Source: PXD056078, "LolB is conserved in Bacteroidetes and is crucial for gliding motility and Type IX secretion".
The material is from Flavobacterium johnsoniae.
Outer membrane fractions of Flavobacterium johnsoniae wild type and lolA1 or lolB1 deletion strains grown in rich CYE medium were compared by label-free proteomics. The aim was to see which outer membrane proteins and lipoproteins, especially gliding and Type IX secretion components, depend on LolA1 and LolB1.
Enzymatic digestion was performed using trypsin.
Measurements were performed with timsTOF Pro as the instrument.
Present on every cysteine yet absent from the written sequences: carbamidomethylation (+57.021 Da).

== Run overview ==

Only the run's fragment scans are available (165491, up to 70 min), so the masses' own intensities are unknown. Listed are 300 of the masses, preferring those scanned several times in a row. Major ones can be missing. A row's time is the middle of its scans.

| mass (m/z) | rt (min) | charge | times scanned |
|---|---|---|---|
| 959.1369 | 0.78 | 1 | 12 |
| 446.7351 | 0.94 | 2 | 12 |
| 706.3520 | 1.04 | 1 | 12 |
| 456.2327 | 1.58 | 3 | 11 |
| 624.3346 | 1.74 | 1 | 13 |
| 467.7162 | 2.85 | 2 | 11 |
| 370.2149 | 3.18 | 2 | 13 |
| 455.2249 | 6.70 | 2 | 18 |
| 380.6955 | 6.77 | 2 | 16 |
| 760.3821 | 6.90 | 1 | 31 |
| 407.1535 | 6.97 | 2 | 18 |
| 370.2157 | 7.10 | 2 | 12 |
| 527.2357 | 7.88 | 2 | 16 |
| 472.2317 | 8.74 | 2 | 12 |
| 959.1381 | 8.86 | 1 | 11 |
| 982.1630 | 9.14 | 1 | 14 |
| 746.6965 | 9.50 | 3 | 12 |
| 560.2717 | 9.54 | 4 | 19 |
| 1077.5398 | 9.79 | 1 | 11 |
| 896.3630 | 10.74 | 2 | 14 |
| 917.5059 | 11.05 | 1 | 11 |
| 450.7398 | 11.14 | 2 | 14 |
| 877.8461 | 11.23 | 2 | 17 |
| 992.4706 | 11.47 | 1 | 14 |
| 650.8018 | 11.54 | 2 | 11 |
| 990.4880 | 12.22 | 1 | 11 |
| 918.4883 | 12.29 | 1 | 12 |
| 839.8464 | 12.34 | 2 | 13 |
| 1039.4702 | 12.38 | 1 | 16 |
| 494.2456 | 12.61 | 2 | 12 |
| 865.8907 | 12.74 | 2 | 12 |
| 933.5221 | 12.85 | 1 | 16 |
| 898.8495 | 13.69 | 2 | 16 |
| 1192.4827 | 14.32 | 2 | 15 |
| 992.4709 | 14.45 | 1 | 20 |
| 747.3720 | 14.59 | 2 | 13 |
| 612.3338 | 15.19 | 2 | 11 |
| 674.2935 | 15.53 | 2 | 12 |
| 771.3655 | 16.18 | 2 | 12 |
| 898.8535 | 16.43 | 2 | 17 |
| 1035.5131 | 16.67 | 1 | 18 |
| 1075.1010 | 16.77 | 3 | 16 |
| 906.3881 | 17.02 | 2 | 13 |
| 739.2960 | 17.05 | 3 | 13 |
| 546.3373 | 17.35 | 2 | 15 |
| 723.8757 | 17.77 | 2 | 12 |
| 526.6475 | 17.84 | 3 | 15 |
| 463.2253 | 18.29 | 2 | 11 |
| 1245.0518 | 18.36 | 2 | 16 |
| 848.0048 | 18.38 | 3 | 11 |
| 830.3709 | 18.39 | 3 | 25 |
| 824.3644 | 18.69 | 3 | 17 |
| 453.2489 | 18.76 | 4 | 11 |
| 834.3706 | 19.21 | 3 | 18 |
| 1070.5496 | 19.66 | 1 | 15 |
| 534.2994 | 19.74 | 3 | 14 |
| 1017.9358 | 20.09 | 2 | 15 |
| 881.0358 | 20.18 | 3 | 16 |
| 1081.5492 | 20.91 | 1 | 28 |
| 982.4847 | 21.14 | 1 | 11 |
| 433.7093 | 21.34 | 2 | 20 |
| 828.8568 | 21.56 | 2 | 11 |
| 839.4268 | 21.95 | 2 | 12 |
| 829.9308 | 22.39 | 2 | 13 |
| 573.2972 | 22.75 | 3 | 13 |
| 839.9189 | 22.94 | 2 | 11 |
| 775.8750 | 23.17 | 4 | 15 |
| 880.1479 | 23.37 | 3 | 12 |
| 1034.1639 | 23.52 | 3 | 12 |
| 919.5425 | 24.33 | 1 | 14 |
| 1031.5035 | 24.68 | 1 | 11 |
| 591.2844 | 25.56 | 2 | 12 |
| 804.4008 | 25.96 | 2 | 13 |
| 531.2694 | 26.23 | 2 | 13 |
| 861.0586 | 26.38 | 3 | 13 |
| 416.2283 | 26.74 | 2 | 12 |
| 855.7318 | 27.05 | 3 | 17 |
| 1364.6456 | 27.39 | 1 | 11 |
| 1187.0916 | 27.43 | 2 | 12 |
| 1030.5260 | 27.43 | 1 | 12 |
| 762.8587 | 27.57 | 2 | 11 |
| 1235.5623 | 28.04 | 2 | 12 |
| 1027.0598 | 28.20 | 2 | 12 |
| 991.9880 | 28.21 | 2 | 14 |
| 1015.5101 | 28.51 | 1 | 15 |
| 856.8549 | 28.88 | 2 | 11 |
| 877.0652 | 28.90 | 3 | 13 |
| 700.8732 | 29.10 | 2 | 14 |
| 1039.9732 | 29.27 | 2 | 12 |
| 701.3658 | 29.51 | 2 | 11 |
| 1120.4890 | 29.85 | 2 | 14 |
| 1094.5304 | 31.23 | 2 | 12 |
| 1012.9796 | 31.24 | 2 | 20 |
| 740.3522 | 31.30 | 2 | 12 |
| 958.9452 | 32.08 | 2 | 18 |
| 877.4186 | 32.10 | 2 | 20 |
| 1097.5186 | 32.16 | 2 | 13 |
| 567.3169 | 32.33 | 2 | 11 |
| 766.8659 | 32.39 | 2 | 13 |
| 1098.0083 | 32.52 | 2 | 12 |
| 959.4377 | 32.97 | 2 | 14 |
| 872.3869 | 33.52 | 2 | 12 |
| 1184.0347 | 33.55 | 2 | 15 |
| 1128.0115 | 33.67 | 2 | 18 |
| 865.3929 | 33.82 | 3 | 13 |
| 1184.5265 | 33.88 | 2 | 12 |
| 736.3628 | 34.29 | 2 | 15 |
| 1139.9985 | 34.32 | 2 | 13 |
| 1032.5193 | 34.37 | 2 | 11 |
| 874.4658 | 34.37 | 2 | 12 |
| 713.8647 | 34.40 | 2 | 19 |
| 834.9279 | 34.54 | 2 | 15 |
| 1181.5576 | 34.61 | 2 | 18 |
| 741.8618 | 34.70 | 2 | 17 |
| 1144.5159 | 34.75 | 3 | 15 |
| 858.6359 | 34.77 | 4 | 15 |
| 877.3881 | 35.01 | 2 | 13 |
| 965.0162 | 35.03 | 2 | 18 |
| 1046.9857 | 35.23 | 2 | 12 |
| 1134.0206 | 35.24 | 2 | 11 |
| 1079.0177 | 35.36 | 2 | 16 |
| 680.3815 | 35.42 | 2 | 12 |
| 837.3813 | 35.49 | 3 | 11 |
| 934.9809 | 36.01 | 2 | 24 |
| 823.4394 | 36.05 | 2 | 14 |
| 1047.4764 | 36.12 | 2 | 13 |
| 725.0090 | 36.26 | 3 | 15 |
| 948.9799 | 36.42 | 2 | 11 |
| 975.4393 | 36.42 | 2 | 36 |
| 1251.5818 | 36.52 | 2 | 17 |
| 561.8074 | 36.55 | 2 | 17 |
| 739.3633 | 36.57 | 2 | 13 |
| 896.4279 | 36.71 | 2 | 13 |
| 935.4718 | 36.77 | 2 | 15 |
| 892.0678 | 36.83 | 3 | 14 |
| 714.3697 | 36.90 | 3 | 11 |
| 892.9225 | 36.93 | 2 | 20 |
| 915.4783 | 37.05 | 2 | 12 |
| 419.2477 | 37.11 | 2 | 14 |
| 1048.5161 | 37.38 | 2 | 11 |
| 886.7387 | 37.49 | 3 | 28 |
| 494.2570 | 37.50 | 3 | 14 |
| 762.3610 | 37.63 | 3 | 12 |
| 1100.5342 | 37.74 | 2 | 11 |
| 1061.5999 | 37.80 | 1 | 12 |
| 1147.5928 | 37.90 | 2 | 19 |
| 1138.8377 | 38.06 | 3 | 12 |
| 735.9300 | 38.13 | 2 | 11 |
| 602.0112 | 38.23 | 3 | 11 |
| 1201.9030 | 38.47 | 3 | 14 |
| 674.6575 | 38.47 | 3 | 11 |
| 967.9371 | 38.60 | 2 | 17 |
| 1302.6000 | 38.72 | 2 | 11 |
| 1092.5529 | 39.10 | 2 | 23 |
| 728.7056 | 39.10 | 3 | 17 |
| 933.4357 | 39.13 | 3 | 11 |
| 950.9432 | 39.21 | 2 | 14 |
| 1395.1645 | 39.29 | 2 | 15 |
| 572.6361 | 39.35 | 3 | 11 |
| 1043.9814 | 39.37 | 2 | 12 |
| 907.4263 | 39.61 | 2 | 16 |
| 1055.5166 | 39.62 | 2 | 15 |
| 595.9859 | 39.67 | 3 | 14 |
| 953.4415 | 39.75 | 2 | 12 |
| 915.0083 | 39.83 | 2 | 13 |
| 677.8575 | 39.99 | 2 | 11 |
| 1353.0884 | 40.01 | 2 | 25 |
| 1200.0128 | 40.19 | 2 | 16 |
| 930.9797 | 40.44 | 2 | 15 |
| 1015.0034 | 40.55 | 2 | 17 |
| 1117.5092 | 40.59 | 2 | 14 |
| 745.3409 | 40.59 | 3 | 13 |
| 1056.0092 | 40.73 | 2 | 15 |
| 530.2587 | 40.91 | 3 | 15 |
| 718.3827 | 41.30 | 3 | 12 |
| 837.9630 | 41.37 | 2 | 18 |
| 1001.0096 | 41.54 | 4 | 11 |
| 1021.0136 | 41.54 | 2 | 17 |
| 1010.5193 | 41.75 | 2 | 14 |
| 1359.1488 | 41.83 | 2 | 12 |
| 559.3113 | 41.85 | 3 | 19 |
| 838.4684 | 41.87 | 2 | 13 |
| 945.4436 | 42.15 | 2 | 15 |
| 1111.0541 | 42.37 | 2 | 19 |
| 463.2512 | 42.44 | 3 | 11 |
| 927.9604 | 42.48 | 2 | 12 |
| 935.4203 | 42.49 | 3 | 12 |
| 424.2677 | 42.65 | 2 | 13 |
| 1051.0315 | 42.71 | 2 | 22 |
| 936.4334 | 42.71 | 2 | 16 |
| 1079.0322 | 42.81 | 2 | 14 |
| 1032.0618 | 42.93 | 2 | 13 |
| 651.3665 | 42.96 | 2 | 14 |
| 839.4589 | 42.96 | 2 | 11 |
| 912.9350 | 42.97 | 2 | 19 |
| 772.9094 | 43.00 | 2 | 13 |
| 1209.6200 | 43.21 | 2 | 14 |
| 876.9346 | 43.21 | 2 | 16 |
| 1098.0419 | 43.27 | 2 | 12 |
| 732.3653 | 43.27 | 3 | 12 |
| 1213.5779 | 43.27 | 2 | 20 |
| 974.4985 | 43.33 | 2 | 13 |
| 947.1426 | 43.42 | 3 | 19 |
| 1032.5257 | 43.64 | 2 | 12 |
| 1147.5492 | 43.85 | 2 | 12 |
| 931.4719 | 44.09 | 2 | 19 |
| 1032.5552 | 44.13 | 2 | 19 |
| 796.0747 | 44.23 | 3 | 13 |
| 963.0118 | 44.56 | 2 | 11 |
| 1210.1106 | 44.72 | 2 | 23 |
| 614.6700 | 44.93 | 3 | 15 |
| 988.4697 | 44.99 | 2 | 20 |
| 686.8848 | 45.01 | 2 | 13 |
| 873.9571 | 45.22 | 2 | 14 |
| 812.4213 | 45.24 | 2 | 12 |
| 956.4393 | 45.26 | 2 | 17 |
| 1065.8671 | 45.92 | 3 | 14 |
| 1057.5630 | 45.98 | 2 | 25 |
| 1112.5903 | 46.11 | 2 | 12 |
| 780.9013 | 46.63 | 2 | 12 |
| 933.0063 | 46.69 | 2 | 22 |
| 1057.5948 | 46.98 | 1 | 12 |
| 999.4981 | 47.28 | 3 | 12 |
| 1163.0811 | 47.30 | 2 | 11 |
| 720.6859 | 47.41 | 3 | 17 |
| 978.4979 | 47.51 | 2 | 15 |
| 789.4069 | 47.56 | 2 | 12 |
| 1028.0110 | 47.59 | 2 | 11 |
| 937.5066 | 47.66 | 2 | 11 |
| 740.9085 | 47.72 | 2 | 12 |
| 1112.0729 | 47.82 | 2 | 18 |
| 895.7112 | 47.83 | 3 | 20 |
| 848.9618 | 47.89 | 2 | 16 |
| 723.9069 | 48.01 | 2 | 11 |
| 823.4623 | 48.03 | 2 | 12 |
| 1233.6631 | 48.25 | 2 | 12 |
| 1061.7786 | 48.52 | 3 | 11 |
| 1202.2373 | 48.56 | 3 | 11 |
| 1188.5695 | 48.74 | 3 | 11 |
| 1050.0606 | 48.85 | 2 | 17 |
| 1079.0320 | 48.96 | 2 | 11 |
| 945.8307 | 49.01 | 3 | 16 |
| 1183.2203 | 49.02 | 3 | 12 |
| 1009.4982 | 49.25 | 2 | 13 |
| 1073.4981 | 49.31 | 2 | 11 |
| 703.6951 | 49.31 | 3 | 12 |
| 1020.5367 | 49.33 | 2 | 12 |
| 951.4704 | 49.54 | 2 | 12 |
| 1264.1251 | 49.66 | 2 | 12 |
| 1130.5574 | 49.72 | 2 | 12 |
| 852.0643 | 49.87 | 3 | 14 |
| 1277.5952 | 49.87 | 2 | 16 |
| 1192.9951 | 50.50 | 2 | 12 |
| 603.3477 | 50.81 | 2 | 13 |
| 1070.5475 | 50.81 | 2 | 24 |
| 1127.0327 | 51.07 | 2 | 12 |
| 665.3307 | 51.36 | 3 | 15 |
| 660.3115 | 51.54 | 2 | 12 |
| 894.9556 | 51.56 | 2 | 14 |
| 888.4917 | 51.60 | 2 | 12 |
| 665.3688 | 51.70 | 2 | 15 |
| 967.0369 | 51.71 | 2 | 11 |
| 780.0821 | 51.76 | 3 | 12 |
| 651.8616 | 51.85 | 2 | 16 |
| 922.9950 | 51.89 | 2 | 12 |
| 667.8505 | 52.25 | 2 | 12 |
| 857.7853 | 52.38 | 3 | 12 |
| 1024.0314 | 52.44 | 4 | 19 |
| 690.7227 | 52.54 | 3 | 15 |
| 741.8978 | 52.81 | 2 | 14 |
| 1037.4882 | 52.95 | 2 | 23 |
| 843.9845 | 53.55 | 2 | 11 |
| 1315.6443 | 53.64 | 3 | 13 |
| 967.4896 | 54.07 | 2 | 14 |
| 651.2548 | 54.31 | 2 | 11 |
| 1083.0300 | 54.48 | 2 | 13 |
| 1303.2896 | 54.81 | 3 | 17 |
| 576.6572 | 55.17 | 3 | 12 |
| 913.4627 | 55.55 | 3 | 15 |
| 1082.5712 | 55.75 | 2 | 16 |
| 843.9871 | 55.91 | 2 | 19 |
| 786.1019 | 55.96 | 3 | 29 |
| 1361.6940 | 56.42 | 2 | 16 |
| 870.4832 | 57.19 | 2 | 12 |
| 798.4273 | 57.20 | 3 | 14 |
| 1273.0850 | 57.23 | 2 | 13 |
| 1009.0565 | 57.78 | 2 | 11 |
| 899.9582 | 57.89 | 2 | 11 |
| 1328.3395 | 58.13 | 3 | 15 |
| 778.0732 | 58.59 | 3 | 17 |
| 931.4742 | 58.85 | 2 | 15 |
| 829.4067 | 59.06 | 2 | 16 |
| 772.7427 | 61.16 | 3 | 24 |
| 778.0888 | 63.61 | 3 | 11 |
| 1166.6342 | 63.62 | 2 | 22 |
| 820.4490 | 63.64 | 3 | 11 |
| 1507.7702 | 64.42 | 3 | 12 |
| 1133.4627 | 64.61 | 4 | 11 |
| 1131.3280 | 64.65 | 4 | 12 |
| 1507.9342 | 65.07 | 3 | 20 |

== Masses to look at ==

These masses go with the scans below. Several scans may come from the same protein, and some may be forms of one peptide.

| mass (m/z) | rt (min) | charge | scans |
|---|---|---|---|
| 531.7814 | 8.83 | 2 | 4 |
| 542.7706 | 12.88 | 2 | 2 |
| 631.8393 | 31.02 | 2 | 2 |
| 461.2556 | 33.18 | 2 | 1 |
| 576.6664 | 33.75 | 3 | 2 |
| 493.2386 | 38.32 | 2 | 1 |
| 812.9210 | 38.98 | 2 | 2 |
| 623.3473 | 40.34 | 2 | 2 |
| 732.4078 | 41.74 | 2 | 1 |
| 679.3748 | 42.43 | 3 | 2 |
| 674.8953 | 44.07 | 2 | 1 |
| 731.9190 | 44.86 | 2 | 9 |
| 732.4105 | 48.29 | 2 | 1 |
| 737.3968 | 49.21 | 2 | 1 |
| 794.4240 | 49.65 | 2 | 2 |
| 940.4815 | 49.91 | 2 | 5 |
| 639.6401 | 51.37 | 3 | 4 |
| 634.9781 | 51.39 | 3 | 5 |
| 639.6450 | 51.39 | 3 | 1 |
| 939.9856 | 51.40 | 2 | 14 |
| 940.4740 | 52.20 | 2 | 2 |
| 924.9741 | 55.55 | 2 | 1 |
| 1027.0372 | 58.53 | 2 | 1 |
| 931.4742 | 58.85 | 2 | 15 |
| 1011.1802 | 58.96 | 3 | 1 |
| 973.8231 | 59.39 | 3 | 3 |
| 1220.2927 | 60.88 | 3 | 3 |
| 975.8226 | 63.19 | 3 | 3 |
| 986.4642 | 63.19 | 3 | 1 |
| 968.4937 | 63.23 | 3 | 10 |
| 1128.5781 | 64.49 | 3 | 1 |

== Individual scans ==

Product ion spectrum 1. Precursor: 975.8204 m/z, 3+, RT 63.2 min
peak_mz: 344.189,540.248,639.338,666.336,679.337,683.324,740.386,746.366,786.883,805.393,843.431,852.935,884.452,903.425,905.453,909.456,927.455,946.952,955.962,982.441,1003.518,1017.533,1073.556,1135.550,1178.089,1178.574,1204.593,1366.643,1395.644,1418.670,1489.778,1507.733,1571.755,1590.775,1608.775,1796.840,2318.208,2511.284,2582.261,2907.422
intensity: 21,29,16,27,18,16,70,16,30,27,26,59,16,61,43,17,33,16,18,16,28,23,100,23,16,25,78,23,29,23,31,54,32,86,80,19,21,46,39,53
ID: ELTAGTQSIEGLGDITIMGLYTVYETK, carrying a sodium ion in place of a proton (+21.982 Da) at an undetermined site
Estimated confidence: uncertain
Protein: Transporter (SAMN05444388_102590, A0A1M5JLB0), if the peptide is right
Assignments: 639.338 is y5 | 740.386 is y6 | 1073.556 is y9 | 1204.593 is y10 | 1507.733 is b15 | 1590.775 is b16-H2O | 1608.775 is b16 | 2582.261 is y24

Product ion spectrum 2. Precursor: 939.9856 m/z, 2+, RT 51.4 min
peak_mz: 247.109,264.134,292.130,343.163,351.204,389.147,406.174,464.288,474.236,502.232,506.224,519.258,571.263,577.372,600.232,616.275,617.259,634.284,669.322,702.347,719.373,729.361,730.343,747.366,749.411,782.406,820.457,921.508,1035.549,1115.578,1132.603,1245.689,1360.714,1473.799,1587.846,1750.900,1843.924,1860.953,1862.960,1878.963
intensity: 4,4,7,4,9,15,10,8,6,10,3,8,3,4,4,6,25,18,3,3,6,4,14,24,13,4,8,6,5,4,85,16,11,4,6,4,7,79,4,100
ID: QYNLDLPNTAGDILFGK
Estimated confidence: secure
Protein: Transporter (SAMN05444388_102590, A0A1M5JLB0)
Assignments: 264.134 is a2 | 292.130 is b2 | 343.163 is int(NLD) | 351.204 is y3 | 389.147 is b3-NH3 | 406.174 is b3 | 464.288 is y4 | 502.232 is b4-NH3 | 506.224 is int(YNLD) | 519.258 is b4 | 577.372 is y5 | 616.275 is b5-H2O | 617.259 is b5-NH3 | 634.284 is b5 | 719.373 is a6 | 729.361 is b6-H2O | 730.343 is b6-NH3 | 747.366 is b6 | 820.457 is y8 | 921.508 is y9 | 1035.549 is y10 | 1115.578 is y11-NH3 | 1132.603 is y11 | 1245.689 is y12 | 1360.714 is y13 | 1473.799 is y14 | 1587.846 is y15 | 1750.900 is y16 | 1878.963 is p

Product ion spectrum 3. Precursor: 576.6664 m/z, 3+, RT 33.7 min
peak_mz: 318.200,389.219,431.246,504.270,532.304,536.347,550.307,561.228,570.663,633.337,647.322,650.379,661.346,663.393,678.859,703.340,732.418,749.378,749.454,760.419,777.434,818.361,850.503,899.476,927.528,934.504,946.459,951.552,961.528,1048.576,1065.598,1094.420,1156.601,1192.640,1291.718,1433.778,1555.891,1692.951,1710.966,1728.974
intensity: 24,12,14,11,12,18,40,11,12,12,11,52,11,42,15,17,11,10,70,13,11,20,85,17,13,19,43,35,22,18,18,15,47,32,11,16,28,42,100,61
ID: HKNLGLNTTVNYILK
Estimated confidence: secure
Protein: Transporter (SAMN05444388_102590, A0A1M5JLB0)
Assignments: 389.219 is b7 2+ | 532.304 is b5-H2O | 536.347 is y4 | 550.307 is b5 | 570.663 is p-H2O 3+ | 650.379 is y5 | 663.393 is b6 | 732.418 is y6-NH3 | 749.454 is y6 | 760.419 is b7-NH3 | 777.434 is b7 | 850.503 is y7 | 951.552 is y8 | 961.528 is b9-H2O | 1048.576 is y9-NH3 | 1065.598 is y9 | 1192.640 is b11

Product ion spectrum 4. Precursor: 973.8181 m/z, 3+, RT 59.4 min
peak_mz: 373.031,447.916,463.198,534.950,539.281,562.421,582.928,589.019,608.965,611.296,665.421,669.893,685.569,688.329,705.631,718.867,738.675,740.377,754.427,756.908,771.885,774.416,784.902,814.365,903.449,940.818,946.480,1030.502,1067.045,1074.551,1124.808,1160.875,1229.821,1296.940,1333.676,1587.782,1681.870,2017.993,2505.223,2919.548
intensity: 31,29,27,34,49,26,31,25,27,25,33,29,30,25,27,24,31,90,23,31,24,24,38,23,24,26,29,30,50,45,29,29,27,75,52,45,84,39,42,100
ID: ELTAGTQSIEGLGDITIM(+15.99)GLYTVYETK
Estimated confidence: uncertain
Protein: Transporter (SAMN05444388_102590, A0A1M5JLB0), if the peptide is right
Assignments: 740.377 is y6 | 774.416 is y13 2+ | 903.449 is y7 | 1030.502 is b10 | 1333.676 is y11 | 1681.870 is b17-H2O | 2505.223 is y23

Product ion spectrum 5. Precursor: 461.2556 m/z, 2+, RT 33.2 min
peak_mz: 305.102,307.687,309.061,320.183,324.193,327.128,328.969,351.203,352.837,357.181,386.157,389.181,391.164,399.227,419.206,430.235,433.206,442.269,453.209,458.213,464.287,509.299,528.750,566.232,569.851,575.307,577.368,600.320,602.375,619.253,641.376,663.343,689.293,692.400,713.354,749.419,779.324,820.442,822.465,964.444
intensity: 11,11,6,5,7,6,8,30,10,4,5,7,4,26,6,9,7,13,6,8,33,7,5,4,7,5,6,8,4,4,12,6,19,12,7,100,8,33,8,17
Against scan 2, the neutral mass is about 957.46 Da lighter. Recurring here: that scan's y3, y4 and y5.
ID: TAGDILFGK
Estimated confidence: secure
Protein: Transporter (SAMN05444388_102590, A0A1M5JLB0)
Assignments: 327.128 is b4-H2O | 351.203 is y3 | 399.227 is int(GDIL) | 464.287 is y4 | 577.368 is y5 | 692.400 is y6 | 749.419 is y7

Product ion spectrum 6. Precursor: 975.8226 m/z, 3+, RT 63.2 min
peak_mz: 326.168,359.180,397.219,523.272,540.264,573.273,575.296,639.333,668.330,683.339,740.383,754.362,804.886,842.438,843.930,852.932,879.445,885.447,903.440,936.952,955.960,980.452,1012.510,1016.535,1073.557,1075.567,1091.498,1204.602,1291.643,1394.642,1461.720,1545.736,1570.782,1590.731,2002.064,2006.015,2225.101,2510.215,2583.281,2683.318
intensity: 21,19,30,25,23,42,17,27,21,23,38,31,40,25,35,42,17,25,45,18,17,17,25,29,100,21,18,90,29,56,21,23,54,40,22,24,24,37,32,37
ID: ELTAGTQSIEGLGDITIMGLYTVYETK and a sodium ion in place of a proton (+21.982 Da), position not fixed by the fragments
Estimated confidence: uncertain
Protein: Transporter (SAMN05444388_102590, A0A1M5JLB0), if the peptide is right
Assignments: 326.168 is b3-H2O | 540.264 is y4 | 639.333 is y5 | 683.339 is b7-H2O | 740.383 is y6 | 843.930 is y15-NH3 2+ | 885.447 is y7-H2O | 903.440 is y7 | 1016.535 is y8 | 1073.557 is y9 | 1091.498 is b11-H2O | 1204.602 is y10 | 1291.643 is y24 2+ | 1394.642 is b14 | 1590.731 is b16-H2O | 2006.015 is b20-NH3 | 2225.101 is y20 | 2683.318 is y25

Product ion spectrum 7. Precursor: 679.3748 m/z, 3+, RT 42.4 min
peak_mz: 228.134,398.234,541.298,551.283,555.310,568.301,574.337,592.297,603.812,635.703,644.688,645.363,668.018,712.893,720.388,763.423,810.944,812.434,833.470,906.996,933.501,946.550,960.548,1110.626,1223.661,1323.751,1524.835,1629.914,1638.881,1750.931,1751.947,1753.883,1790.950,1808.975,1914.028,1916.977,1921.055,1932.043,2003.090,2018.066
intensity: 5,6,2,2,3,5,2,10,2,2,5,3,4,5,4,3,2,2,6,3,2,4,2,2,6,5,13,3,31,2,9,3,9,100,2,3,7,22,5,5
ID: NLGLNTTVNYILKTENTK
Estimated confidence: secure
Protein: Transporter (SAMN05444388_102590, A0A1M5JLB0)
Assignments: 228.134 is b2 | 398.234 is b4 | 555.310 is y9 2+ | 592.297 is y5 | 603.812 is y10-NH3 2+ | 720.388 is y6 | 810.944 is y14-H2O 2+ | 833.470 is y7 | 946.550 is y8 | 1223.661 is y10 | 1524.835 is y13 | 1638.881 is y14 | 1751.947 is y15 | 1790.950 is y16-H2O | 1808.975 is y16

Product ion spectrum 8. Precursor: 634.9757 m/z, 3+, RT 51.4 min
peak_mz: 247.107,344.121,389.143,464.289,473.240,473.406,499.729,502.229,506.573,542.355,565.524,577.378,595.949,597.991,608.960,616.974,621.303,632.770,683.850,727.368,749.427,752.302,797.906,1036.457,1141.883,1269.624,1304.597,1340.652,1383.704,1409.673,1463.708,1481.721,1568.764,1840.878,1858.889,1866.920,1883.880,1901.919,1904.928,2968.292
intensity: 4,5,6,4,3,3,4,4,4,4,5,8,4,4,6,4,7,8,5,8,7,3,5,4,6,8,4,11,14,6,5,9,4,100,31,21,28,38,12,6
ID: QYNLDLPNTAGDILFGK with an aluminium ion in place of three protons (+23.958 Da) (unlocalised)
Estimated confidence: uncertain
Protein: Transporter (SAMN05444388_102590, A0A1M5JLB0), if the peptide is right
Assignments: 389.143 is b3-NH3 | 464.289 is y4 | 473.240 is y9 2+ | 502.229 is b4-NH3 | 577.378 is y5 | 1269.624 is y12

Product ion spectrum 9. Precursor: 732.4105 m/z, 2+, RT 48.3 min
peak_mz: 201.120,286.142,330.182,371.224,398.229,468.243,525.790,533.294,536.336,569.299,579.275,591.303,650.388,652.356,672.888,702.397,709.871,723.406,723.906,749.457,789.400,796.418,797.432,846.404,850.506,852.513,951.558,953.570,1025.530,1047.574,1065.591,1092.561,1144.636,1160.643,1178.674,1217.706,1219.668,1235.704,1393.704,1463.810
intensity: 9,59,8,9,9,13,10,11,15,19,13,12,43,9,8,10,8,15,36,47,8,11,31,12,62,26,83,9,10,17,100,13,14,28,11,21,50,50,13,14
Relative to scan 3, the neutral mass is about 264.17 Da lighter. Shared peaks include that scan's y4, y5, y6, y7, y8 and y9. Shifted by that mass: that scan's b5 to 286.142 (b3 here).
ID: N(+0.98)LGLNTTVNYILK
Estimated confidence: probable
Protein: Transporter (SAMN05444388_102590, A0A1M5JLB0)
Assignments: 201.120 is a2 | 286.142 is b3 | 533.294 is y9 2+ | 536.336 is y4 | 650.388 is y5 | 723.406 is p-H2O 2+ | 723.906 is p-NH3 2+ | 749.457 is y6 | 796.418 is b8-H2O | 850.506 is y7 | 951.558 is y8 | 1047.574 is y9-H2O | 1065.591 is y9 | 1178.674 is y10 | 1217.706 is y11-H2O | 1235.704 is y11 | 1463.810 is p

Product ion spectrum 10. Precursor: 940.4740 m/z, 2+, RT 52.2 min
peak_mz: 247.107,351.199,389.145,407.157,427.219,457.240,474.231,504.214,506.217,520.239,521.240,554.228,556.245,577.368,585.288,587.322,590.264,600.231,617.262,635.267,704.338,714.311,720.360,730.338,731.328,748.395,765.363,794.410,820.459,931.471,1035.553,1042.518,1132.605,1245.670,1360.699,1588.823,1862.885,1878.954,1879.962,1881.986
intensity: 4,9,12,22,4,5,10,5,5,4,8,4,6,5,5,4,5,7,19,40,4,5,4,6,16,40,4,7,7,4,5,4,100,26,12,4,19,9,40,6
Against scan 2, the neutral mass is about 0.98 Da heavier. The peaks in common include that scan's y3, y5, y8, y10, y11, y12 and y13. Shifted by that mass: that scan's b3 to 407.157, b4 to 520.239, b5 to 635.267, y15 to 1588.823.
ID: QYN(+0.98)LDLPNTAGDILFGK
Estimated confidence: probable
Protein: Transporter (SAMN05444388_102590, A0A1M5JLB0)
Assignments: 351.199 is y3 | 389.145 is b3-H2O | 407.157 is b3 | 520.239 is b4 | 577.368 is y5 | 617.262 is b5-H2O | 635.267 is b5 | 730.338 is b6-H2O | 731.328 is b6-NH3 | 820.459 is y8 | 931.471 is p-H2O 2+ | 1035.553 is y10 | 1132.605 is y11 | 1245.670 is y12 | 1360.699 is y13 | 1588.823 is y15

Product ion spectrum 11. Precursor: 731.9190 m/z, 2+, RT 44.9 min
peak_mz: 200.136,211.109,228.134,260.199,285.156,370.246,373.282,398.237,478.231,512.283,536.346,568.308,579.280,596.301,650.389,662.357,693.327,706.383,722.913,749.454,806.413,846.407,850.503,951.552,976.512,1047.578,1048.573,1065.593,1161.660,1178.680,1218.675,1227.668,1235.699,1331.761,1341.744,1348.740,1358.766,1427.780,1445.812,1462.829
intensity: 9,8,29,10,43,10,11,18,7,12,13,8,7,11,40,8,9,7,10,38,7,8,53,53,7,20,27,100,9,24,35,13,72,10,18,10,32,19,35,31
Relative to scan 9, this peptide measures about 0.98 Da lighter. Shared peaks include that scan's y4, y5, y6, y7, y8, y9, y10 and y11. Moved by the same mass: scan 9's b3 to 285.156.
ID: NLGLNTTVNYILK
Estimated confidence: secure
Protein: Transporter (SAMN05444388_102590, A0A1M5JLB0)
Assignments: 200.136 is a2 | 211.109 is b2-NH3 | 228.134 is b2 | 260.199 is y2 | 285.156 is b3 | 370.246 is a4 | 373.282 is y3 | 398.237 is b4 | 478.231 is int(TVNY) | 512.283 is b5 | 536.346 is y4 | 596.301 is b6-NH3 | 650.389 is y5 | 722.913 is p-H2O 2+ | 749.454 is y6 | 850.503 is y7 | 951.552 is y8 | 1047.578 is y9-H2O | 1048.573 is y9-NH3 | 1065.593 is y9 | 1161.660 is y10-NH3 | 1178.680 is y10 | 1218.675 is y11-NH3 | 1235.699 is y11 | 1331.761 is y12-NH3 | 1462.829 is p

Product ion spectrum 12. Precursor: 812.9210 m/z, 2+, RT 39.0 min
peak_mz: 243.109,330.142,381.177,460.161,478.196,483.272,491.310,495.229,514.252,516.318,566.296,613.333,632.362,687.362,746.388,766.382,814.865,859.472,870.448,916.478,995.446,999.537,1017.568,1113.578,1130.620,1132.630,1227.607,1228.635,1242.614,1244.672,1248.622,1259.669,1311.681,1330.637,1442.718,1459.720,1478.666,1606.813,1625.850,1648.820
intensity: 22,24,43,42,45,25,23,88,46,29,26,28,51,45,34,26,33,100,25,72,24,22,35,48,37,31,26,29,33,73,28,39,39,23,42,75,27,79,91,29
ID: FKEINNLGTINQSF
Estimated confidence: probable
Protein: Transporter (SAMN05444388_102590, A0A1M5JLB0)
Assignments: 330.142 is int(NQS) | 381.177 is y3 | 478.196 is y4-NH3 | 495.229 is y4 | 746.388 is b6 | 766.382 is y7 | 859.472 is b7 | 916.478 is b8 | 999.537 is b9-H2O | 1113.578 is b10-NH3 | 1130.620 is b10 | 1244.672 is b11 | 1442.718 is b13-NH3

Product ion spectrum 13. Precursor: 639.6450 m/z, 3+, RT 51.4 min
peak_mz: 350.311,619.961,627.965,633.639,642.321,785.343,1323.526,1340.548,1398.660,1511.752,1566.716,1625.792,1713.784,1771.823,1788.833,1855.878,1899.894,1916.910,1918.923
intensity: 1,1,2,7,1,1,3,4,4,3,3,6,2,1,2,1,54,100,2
ID: QYNLDLPNTAGDILFGK + a potassium ion in place of a proton (+37.956 Da) (site open)
Estimated confidence: uncertain
Protein: Transporter (SAMN05444388_102590, A0A1M5JLB0), if the peptide is right
Assignments: 633.639 is p-H2O 3+ | 1323.526 is b12-NH3 | 1340.548 is b12 | 1398.660 is y13 | 1511.752 is y14 | 1566.716 is b14 | 1625.792 is y15 | 1713.784 is b15 | 1771.823 is y16-NH3 | 1788.833 is y16 | 1916.910 is p

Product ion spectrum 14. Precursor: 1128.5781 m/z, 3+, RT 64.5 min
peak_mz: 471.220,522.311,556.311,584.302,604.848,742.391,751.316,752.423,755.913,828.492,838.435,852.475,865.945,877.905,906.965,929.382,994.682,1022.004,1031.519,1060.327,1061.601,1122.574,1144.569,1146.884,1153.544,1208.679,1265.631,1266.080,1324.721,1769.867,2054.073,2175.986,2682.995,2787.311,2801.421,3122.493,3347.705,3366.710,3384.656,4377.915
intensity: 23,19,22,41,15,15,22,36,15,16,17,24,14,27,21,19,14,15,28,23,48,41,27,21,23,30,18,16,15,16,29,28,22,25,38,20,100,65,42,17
ID: EINNLGTINQSFQLGTGSWDFPLVTEYVIK
Estimated confidence: uncertain
Protein: Transporter (SAMN05444388_102590, A0A1M5JLB0), if the peptide is right
Assignments: 471.220 is b4 | 522.311 is y9-H2O 2+ | 556.311 is a5 | 584.302 is b5 | 604.848 is y10 2+ | 752.423 is y6 | 838.435 is b8-NH3 | 1122.574 is p-H2O 3+ | 1208.679 is y10 | 1769.867 is b17-H2O

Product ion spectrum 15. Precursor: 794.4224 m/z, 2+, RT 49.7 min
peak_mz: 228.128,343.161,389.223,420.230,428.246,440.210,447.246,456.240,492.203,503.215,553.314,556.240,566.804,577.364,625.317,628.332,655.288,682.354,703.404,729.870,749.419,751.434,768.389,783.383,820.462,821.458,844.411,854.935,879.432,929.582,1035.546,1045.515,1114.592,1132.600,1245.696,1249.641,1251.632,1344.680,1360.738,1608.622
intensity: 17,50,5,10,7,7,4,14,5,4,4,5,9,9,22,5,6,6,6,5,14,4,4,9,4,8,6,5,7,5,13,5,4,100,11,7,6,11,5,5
Compared with scan 2, the neutral mass is about 291.13 Da lighter. Recurring here: scan 2's y8, y10 and y11. Moved by the same mass: scan 2's b5 to 343.161 (b3 here).
ID: NLDLPNTAGDILFGK
Estimated confidence: probable
Protein: Transporter (SAMN05444388_102590, A0A1M5JLB0)
Assignments: 343.161 is b3 | 556.240 is int(PNTAGD) | 566.804 is y11 2+ | 749.419 is y7 | 768.389 is b7 | 820.462 is y8 | 1035.546 is y10 | 1114.592 is y11-H2O | 1132.600 is y11

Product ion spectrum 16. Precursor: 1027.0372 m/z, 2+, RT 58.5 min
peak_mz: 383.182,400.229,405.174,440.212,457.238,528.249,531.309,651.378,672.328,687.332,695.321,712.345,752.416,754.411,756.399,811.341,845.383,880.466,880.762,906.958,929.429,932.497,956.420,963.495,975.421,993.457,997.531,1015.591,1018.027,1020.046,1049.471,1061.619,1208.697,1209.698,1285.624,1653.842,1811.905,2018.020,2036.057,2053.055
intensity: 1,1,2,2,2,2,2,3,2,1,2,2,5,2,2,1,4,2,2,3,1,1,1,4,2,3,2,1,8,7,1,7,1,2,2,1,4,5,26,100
ID: QLGTGSWDFPLVTEYVIK
Estimated confidence: probable
Protein: Transporter (SAMN05444388_102590, A0A1M5JLB0)
Assignments: 440.212 is b5-NH3 | 457.238 is b5 | 531.309 is y9 2+ | 651.378 is y5 | 712.345 is b7-H2O | 752.416 is y6 | 845.383 is b8 | 975.421 is b9-NH3 | 1018.027 is p-H2O 2+ | 1061.619 is y9 | 1208.697 is y10 | 1209.698 is y10 isotope | 1653.842 is y14 | 1811.905 is y16 | 2053.055 is p

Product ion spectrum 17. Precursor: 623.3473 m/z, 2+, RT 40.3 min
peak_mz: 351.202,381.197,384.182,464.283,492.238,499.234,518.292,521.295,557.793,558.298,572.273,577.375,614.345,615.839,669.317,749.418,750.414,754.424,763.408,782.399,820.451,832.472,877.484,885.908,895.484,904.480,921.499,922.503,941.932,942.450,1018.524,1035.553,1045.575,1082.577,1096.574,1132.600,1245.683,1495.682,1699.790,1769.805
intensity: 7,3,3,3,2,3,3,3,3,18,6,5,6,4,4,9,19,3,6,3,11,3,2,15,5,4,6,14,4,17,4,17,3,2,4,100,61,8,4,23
Relative to scan 5, the neutral mass is about 324.18 Da heavier. Recurring here: scan 5's y3, y4, y5 and y7.
ID: LPNTAGDILFGK
Estimated confidence: secure
Protein: Transporter (SAMN05444388_102590, A0A1M5JLB0)
Assignments: 351.202 is y3 | 464.283 is y4 | 557.793 is y11-H2O 2+ | 558.298 is y11-NH3 2+ | 577.375 is y5 | 614.345 is p-H2O 2+ | 669.317 is b7 | 749.418 is y7 | 782.399 is b8 | 820.451 is y8 | 877.484 is b9-H2O | 895.484 is b9 | 904.480 is y9-NH3 | 921.499 is y9 | 1018.524 is y10-NH3 | 1035.553 is y10 | 1132.600 is y11 | 1245.683 is p

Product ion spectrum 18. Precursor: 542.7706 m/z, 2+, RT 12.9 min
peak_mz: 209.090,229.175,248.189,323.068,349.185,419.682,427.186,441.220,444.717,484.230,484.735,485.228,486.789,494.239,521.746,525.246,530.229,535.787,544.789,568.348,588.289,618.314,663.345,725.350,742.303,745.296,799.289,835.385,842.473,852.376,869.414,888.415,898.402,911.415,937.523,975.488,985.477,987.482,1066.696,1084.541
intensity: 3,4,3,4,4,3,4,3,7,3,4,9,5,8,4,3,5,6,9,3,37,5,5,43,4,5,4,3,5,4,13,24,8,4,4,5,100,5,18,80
ID: VPYHFHER
Estimated confidence: secure
Protein: Transporter (SAMN05444388_102590, A0A1M5JLB0)
Assignments: 441.220 is y3 | 444.717 is y6 2+ | 484.230 is y7-H2O 2+ | 588.289 is y4 | 725.350 is y5 | 888.415 is y6 | 985.477 is y7 | 1084.541 is p

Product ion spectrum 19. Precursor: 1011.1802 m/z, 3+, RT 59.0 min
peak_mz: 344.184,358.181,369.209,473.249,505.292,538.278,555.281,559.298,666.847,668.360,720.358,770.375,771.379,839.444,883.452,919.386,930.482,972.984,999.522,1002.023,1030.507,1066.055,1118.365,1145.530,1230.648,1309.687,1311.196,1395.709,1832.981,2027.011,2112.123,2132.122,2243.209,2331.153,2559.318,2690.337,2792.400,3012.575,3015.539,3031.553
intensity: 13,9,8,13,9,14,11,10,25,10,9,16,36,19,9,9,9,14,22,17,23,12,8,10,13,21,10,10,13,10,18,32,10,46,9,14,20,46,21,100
ID: ELTAGTQSIEGLGDITIMGLYTVYETKK
Estimated confidence: uncertain
Protein: Transporter (SAMN05444388_102590, A0A1M5JLB0), if the peptide is right
Assignments: 344.184 is b3 | 505.292 is y4 | 555.281 is b6-H2O | 666.847 is y11 2+ | 668.360 is y5 | 770.375 is b8-H2O | 883.452 is b9-H2O | 930.482 is y26 3+ | 1030.507 is b10 | 1066.055 is y19 2+ | 3031.553 is p

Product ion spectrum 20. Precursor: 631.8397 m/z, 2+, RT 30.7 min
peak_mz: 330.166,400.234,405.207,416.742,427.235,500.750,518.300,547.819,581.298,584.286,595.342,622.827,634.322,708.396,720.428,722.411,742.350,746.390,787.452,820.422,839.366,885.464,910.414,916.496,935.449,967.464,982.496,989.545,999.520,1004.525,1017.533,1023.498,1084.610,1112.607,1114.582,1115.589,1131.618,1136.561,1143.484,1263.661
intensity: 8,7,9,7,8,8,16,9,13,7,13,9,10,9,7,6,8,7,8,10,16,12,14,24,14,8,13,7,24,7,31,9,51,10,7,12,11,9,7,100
ID: FKEINNLGTIN
Estimated confidence: secure
Protein: Transporter (SAMN05444388_102590, A0A1M5JLB0)
Assignments: 330.166 is y3-NH3 | 405.207 is b3 | 500.750 is b9-NH3 2+ | 518.300 is b4 | 622.827 is p-H2O 2+ | 746.390 is b6 | 916.496 is b8 | 989.545 is a9 | 999.520 is b9-H2O | 1017.533 is b9 | 1112.607 is b10-H2O | 1115.589 is y10

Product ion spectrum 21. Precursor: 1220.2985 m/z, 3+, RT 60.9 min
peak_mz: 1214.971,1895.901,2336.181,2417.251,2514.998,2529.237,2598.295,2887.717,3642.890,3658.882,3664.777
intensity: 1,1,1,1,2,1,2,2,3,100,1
ID: FKEINNLGTINQSFQLGTGSWDFPLVTEYVIK
Estimated confidence: uncertain
Protein: Transporter (SAMN05444388_102590, A0A1M5JLB0), if the peptide is right
Assignments: 2336.181 is b21 | 2529.237 is y22 | 2598.295 is b23 | 3658.882 is p

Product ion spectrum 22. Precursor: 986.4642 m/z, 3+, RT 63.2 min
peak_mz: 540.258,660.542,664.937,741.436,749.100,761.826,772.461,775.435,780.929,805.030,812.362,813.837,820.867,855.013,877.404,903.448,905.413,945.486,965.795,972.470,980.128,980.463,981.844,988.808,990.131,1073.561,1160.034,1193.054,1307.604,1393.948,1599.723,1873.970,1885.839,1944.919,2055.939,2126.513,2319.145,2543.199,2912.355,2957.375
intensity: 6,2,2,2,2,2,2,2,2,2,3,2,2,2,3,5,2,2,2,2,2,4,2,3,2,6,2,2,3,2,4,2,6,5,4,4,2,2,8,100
ID: ELTAGTQSIEGLGDITIM(+15.99)GLYTVYETK and a calcium ion in place of two protons (+37.947 Da), position not fixed by the fragments
Estimated confidence: uncertain
Protein: Transporter (SAMN05444388_102590, A0A1M5JLB0), if the peptide is right
Assignments: 540.258 is y4 | 903.448 is y7 | 945.486 is y17 2+ | 980.463 is p-H2O 3+ | 1073.561 is y9 | 1193.054 is y21 2+ | 1307.604 is y24 2+ | 2543.199 is y23

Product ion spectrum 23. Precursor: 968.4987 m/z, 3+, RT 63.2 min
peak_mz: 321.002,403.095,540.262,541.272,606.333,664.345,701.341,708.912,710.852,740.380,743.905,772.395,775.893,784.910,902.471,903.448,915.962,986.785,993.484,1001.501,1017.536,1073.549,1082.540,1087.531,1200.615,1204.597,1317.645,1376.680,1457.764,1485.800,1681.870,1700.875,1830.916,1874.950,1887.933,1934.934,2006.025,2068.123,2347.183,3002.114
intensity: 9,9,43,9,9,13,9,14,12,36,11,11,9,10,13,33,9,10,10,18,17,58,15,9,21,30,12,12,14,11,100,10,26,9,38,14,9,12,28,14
ID: ELTAGTQSIEGLGDITIMGLYTVYETK
Estimated confidence: probable
Protein: Transporter (SAMN05444388_102590, A0A1M5JLB0)
Assignments: 540.262 is y4 | 701.341 is b7 | 740.380 is y6 | 903.448 is y7 | 993.484 is y18-NH3 2+ | 1073.549 is y9 | 1087.531 is b11 | 1200.615 is b12 | 1204.597 is y10 | 1681.870 is b17-H2O | 1830.916 is b18 | 1887.933 is b19 | 2347.183 is b23-NH3

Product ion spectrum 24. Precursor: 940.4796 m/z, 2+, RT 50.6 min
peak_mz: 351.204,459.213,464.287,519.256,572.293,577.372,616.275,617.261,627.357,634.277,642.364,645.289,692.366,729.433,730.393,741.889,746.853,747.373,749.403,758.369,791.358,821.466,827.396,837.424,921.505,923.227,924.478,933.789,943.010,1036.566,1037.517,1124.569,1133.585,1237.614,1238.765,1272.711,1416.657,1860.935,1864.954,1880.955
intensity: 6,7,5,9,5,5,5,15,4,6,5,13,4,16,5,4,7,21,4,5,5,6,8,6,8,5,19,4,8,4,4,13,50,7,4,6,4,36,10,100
Relative to scan 2, this peptide measures about 0.99 Da heavier. The peaks in common include that scan's b4, b5, b6, y3, y4, y5 and y9. Shifted by that mass: scan 2's y11 to 1133.585.
ID: QYNLDLPN(+0.98)TAGDILFGK
Estimated confidence: probable
Protein: Transporter (SAMN05444388_102590, A0A1M5JLB0)
Assignments: 351.204 is y3 | 464.287 is y4 | 519.256 is b4 | 577.372 is y5 | 616.275 is b5-H2O | 617.261 is b5-NH3 | 634.277 is b5 | 747.373 is b6 | 827.396 is b7-NH3 | 921.505 is y9 | 1133.585 is y11 | 1416.657 is b13

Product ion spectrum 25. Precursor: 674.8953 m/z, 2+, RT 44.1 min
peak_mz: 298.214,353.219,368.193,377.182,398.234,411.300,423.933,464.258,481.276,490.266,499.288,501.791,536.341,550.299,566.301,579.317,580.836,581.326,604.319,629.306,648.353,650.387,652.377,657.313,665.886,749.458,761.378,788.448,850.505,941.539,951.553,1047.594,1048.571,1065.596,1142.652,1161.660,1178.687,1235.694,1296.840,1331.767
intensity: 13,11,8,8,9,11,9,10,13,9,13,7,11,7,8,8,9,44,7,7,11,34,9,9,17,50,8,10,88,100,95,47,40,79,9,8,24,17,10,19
Compared with scan 11, this peptide measures about 114.05 Da lighter. The peaks in common include scan 11's y4, y5, y6, y7, y8, y9, y10 and y11.
ID: LGLNTTVNYILK
Estimated confidence: secure
Protein: Transporter (SAMN05444388_102590, A0A1M5JLB0)
Assignments: 377.182 is int(VNY) | 481.276 is b5-H2O | 490.266 is int(VNYI) | 499.288 is b5 | 536.341 is y4 | 580.836 is y10-H2O 2+ | 581.326 is y10-NH3 2+ | 650.387 is y5 | 665.886 is p-H2O 2+ | 749.458 is y6 | 850.505 is y7 | 951.553 is y8 | 1047.594 is y9-H2O | 1048.571 is y9-NH3 | 1065.596 is y9 | 1161.660 is y10-NH3 | 1178.687 is y10 | 1235.694 is y11

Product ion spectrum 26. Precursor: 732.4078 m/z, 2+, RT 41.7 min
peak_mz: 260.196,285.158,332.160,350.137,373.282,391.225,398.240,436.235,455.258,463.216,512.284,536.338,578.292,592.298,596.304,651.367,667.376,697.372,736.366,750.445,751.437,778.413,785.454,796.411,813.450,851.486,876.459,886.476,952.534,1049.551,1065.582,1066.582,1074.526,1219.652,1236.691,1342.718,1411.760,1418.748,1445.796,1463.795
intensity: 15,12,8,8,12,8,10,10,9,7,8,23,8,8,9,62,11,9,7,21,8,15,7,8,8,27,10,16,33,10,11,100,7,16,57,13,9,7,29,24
Relative to scan 11, the neutral mass is about 0.98 Da heavier. Recurring here: scan 11's b3, b4, b5, y2, y3 and y4. Shifted by that mass: that scan's y5 to 651.367, y6 to 750.445, y7 to 851.486, y8 to 952.534, y9 to 1066.582.
ID: NLGLNTTVN(+0.98)YILK
Estimated confidence: secure
Protein: Transporter (SAMN05444388_102590, A0A1M5JLB0)
Assignments: 260.196 is y2 | 285.158 is b3 | 373.282 is y3 | 398.240 is b4 | 512.284 is b5 | 536.338 is y4 | 596.304 is b6-NH3 | 651.367 is y5 | 750.445 is y6 | 785.454 is a8 | 796.411 is b8-NH3 | 813.450 is b8 | 851.486 is y7 | 952.534 is y8 | 1049.551 is y9-NH3 | 1066.582 is y9 | 1074.526 is b10-NH3 | 1219.652 is y11-NH3 | 1236.691 is y11

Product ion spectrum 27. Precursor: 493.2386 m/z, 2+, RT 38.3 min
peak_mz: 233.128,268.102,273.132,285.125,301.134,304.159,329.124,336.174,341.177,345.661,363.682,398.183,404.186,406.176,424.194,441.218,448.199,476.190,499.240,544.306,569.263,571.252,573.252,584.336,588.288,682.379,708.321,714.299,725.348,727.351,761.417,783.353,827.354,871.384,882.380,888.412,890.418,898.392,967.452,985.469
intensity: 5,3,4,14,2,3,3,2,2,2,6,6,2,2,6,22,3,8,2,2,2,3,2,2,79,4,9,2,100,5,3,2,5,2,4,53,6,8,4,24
Against scan 18, the neutral mass is about 99.06 Da lighter. Recurring here: scan 18's y3, y4, y5 and y6.
ID: PYHFHER
Estimated confidence: secure
Protein: Transporter (SAMN05444388_102590, A0A1M5JLB0)
Assignments: 233.128 is a2 | 273.132 is b4 2+ | 304.159 is y2 | 398.183 is b3 | 406.176 is b6 2+ | 424.194 is y3-NH3 | 441.218 is y3 | 448.199 is int(YHF) | 571.252 is y4-NH3 | 588.288 is y4 | 708.321 is y5-NH3 | 725.348 is y5 | 871.384 is y6-NH3 | 888.412 is y6 | 985.469 is p

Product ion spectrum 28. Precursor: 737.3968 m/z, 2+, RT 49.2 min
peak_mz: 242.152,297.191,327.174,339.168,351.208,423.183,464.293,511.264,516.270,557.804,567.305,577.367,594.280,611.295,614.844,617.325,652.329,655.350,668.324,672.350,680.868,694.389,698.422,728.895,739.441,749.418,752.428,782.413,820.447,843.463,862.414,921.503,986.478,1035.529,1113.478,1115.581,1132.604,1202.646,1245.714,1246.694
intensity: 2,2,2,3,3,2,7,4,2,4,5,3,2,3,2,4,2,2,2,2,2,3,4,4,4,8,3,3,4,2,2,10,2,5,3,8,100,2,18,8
Compared with scan 15, the neutral mass is about 114.05 Da lighter. Recurring here: scan 15's y7, y8, y10 and y11.
ID: LDLPNTAGDILFGK
Estimated confidence: secure
Protein: Transporter (SAMN05444388_102590, A0A1M5JLB0)
Assignments: 351.208 is y3 | 464.293 is y4 | 557.804 is y11-H2O 2+ | 577.367 is y5 | 614.844 is y12-NH3 2+ | 672.350 is y13-NH3 2+ | 680.868 is y13 2+ | 728.895 is p-NH3 2+ | 749.418 is y7 | 782.413 is b8 | 820.447 is y8 | 921.503 is y9 | 1035.529 is y10 | 1115.581 is y11-NH3 | 1132.604 is y11

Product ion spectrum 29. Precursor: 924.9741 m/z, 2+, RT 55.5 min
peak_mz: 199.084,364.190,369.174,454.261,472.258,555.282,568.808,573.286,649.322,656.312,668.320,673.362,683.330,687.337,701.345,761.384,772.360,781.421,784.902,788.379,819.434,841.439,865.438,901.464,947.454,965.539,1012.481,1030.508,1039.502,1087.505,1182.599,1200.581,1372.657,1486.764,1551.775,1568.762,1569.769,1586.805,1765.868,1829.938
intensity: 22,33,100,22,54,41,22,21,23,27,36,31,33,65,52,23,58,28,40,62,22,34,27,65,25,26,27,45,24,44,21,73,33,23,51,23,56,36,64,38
ID: ELTAGTQSIEGLGDITIM
Estimated confidence: secure
Protein: Transporter (SAMN05444388_102590, A0A1M5JLB0)
Assignments: 364.190 is y3 | 555.282 is b6-H2O | 573.286 is b6 | 649.322 is y6 | 683.330 is b7-H2O | 701.345 is b7 | 788.379 is b8 | 819.434 is y8 | 901.464 is b9 | 1030.508 is b10 | 1182.599 is b12-H2O | 1372.657 is b14 | 1568.762 is b16-H2O | 1569.769 is b16-NH3 | 1586.805 is b16

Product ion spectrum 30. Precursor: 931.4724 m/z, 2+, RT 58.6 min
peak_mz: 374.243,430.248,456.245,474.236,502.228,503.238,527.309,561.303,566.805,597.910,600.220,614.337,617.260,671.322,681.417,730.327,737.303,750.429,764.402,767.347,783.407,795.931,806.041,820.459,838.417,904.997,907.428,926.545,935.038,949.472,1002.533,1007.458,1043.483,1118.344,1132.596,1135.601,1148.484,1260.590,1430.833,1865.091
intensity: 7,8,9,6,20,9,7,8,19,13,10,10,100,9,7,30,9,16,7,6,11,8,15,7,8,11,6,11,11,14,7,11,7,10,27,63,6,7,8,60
Against scan 2, this peptide measures about 17.03 Da lighter. Recurring here: scan 2's y8 and y11. Moved by the same mass: scan 2's b4 to 502.228, b5 to 617.260, b6 to 730.327.
ID: (-17.03)-QYNLDLPNTAGDILFGK
Estimated confidence: probable
Protein: Transporter (SAMN05444388_102590, A0A1M5JLB0)
Assignments: 374.243 is int(ILF) | 456.245 is int(NLDL) | 474.236 is a4 | 502.228 is b4 | 566.805 is y11 2+ | 600.220 is b5-NH3 | 614.337 is y12-H2O 2+ | 617.260 is b5 | 730.327 is b6 | 820.459 is y8 | 1132.596 is y11

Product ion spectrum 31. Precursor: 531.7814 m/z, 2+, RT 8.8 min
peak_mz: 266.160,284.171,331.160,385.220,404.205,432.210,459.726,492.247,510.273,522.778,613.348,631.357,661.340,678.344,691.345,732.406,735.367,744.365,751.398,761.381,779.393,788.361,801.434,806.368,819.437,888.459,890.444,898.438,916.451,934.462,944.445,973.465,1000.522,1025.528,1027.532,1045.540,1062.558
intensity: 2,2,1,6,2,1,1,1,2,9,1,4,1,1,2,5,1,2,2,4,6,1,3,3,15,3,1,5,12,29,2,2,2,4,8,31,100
ID: KDSTVFTHK
Estimated confidence: secure
Protein: Transporter (SAMN05444388_102590, A0A1M5JLB0)
Assignments: 266.160 is y2-H2O | 284.171 is y2 | 331.160 is b3 | 385.220 is y3 | 432.210 is b4 | 522.778 is p-H2O 2+ | 613.348 is y5-H2O | 631.357 is y5 | 678.344 is b6 | 732.406 is y6 | 751.398 is a7 | 761.381 is b7-H2O | 779.393 is b7 | 801.434 is y7-H2O | 819.437 is y7 | 888.459 is a8 | 898.438 is b8-H2O | 916.451 is b8 | 934.462 is y8 | 1062.558 is p

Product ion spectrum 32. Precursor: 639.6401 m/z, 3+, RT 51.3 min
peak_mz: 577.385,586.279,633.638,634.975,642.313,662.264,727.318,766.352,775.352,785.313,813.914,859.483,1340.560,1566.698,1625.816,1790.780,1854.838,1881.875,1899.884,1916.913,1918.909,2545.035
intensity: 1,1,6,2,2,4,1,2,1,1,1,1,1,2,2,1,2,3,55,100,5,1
ID: QYNLDLPNTAGDILFGK with a calcium ion in place of two protons (+37.947 Da) (unlocalised)
Estimated confidence: uncertain
Protein: Transporter (SAMN05444388_102590, A0A1M5JLB0), if the peptide is right
Assignments: 633.638 is p-H2O 3+ | 785.313 is b6 | 1340.560 is b12 | 1566.698 is b14 | 1625.816 is y15 | 1916.913 is p

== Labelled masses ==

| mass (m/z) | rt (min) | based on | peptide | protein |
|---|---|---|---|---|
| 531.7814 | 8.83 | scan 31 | KDSTVFTHK | Transporter (A0A1M5JLB0) |
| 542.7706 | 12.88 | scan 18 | VPYHFHER | Transporter (A0A1M5JLB0) |
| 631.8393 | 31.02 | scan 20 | FKEINNLGTIN | Transporter (A0A1M5JLB0) |
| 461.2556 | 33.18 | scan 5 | TAGDILFGK | Transporter (A0A1M5JLB0) |
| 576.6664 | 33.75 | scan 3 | HKNLGLNTTVNYILK | Transporter (A0A1M5JLB0) |
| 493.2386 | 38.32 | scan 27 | PYHFHER | Transporter (A0A1M5JLB0) |
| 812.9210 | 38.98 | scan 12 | FKEINNLGTINQSF | Transporter (A0A1M5JLB0) |
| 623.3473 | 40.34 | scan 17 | LPNTAGDILFGK | Transporter (A0A1M5JLB0) |
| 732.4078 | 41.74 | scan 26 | NLGLNTTVN(+0.98)YILK | Transporter (A0A1M5JLB0) |
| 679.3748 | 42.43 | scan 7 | NLGLNTTVNYILKTENTK | Transporter (A0A1M5JLB0) |
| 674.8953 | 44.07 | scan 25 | LGLNTTVNYILK | Transporter (A0A1M5JLB0) |
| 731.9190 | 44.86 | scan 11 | NLGLNTTVNYILK | Transporter (A0A1M5JLB0) |
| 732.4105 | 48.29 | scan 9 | N(+0.98)LGLNTTVNYILK | Transporter (A0A1M5JLB0) |
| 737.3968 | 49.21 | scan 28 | LDLPNTAGDILFGK | Transporter (A0A1M5JLB0) |
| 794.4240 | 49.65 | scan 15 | NLDLPNTAGDILFGK | Transporter (A0A1M5JLB0) |
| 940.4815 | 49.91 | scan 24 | QYNLDLPN(+0.98)TAGDILFGK | Transporter (A0A1M5JLB0) |
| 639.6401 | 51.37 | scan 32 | QYNLDLPNTAGDILFGK with a calcium ion in place of two protons (+37.947 Da) (unlocalised) (only a guess) | Transporter (A0A1M5JLB0), if the peptide is right |
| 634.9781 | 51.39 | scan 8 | QYNLDLPNTAGDILFGK plus an aluminium ion in place of three protons (+23.958 Da), site not determined (only a guess) | Transporter (A0A1M5JLB0), if the peptide is right |
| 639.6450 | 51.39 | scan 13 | QYNLDLPNTAGDILFGK, carrying a potassium ion in place of a proton (+37.956 Da) at an undetermined site (only a guess) | Transporter (A0A1M5JLB0), if the peptide is right |
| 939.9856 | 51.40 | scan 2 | QYNLDLPNTAGDILFGK | Transporter (A0A1M5JLB0) |
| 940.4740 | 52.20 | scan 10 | QYN(+0.98)LDLPNTAGDILFGK | Transporter (A0A1M5JLB0) |
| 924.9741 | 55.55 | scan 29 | ELTAGTQSIEGLGDITIM | Transporter (A0A1M5JLB0) |
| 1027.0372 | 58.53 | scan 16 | QLGTGSWDFPLVTEYVIK | Transporter (A0A1M5JLB0) |
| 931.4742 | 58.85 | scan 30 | (-17.03)-QYNLDLPNTAGDILFGK | Transporter (A0A1M5JLB0) |
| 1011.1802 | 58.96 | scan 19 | ELTAGTQSIEGLGDITIMGLYTVYETKK (uncertain) | Transporter (A0A1M5JLB0), if the peptide is right |
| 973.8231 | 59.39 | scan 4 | ELTAGTQSIEGLGDITIM(+15.99)GLYTVYETK (uncertain) | Transporter (A0A1M5JLB0), if the peptide is right |
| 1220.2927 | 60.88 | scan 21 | FKEINNLGTINQSFQLGTGSWDFPLVTEYVIK (uncertain) | Transporter (A0A1M5JLB0), if the peptide is right |
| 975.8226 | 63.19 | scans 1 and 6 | ELTAGTQSIEGLGDITIMGLYTVYETK with a sodium ion in place of a proton (+21.982 Da) (unlocalised) (only a guess) | Transporter (A0A1M5JLB0), if the peptide is right |
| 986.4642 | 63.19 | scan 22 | ELTAGTQSIEGLGDITIM(+15.99)GLYTVYETK plus a calcium ion in place of two protons (+37.947 Da), site not determined (only a guess) | Transporter (A0A1M5JLB0), if the peptide is right |
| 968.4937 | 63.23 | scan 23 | ELTAGTQSIEGLGDITIMGLYTVYETK | Transporter (A0A1M5JLB0) |
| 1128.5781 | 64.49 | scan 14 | EINNLGTINQSFQLGTGSWDFPLVTEYVIK (uncertain) | Transporter (A0A1M5JLB0), if the peptide is right |

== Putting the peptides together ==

- Scans 2, 3, 5, 7, 9, 10, 11, 12, 15, 16, 17, 18, 20, 23, 24, 25, 26, 27, 28, 29, 30 and 31: 17 peptides of Transporter (SAMN05444388_102590, A0A1M5JLB0). These scans cover residues 111-154, 168-219 and 260-276 of its 319 residues. Scans 1, 4, 6, 8, 13, 14, 19, 21, 22 and 32 may belong here too.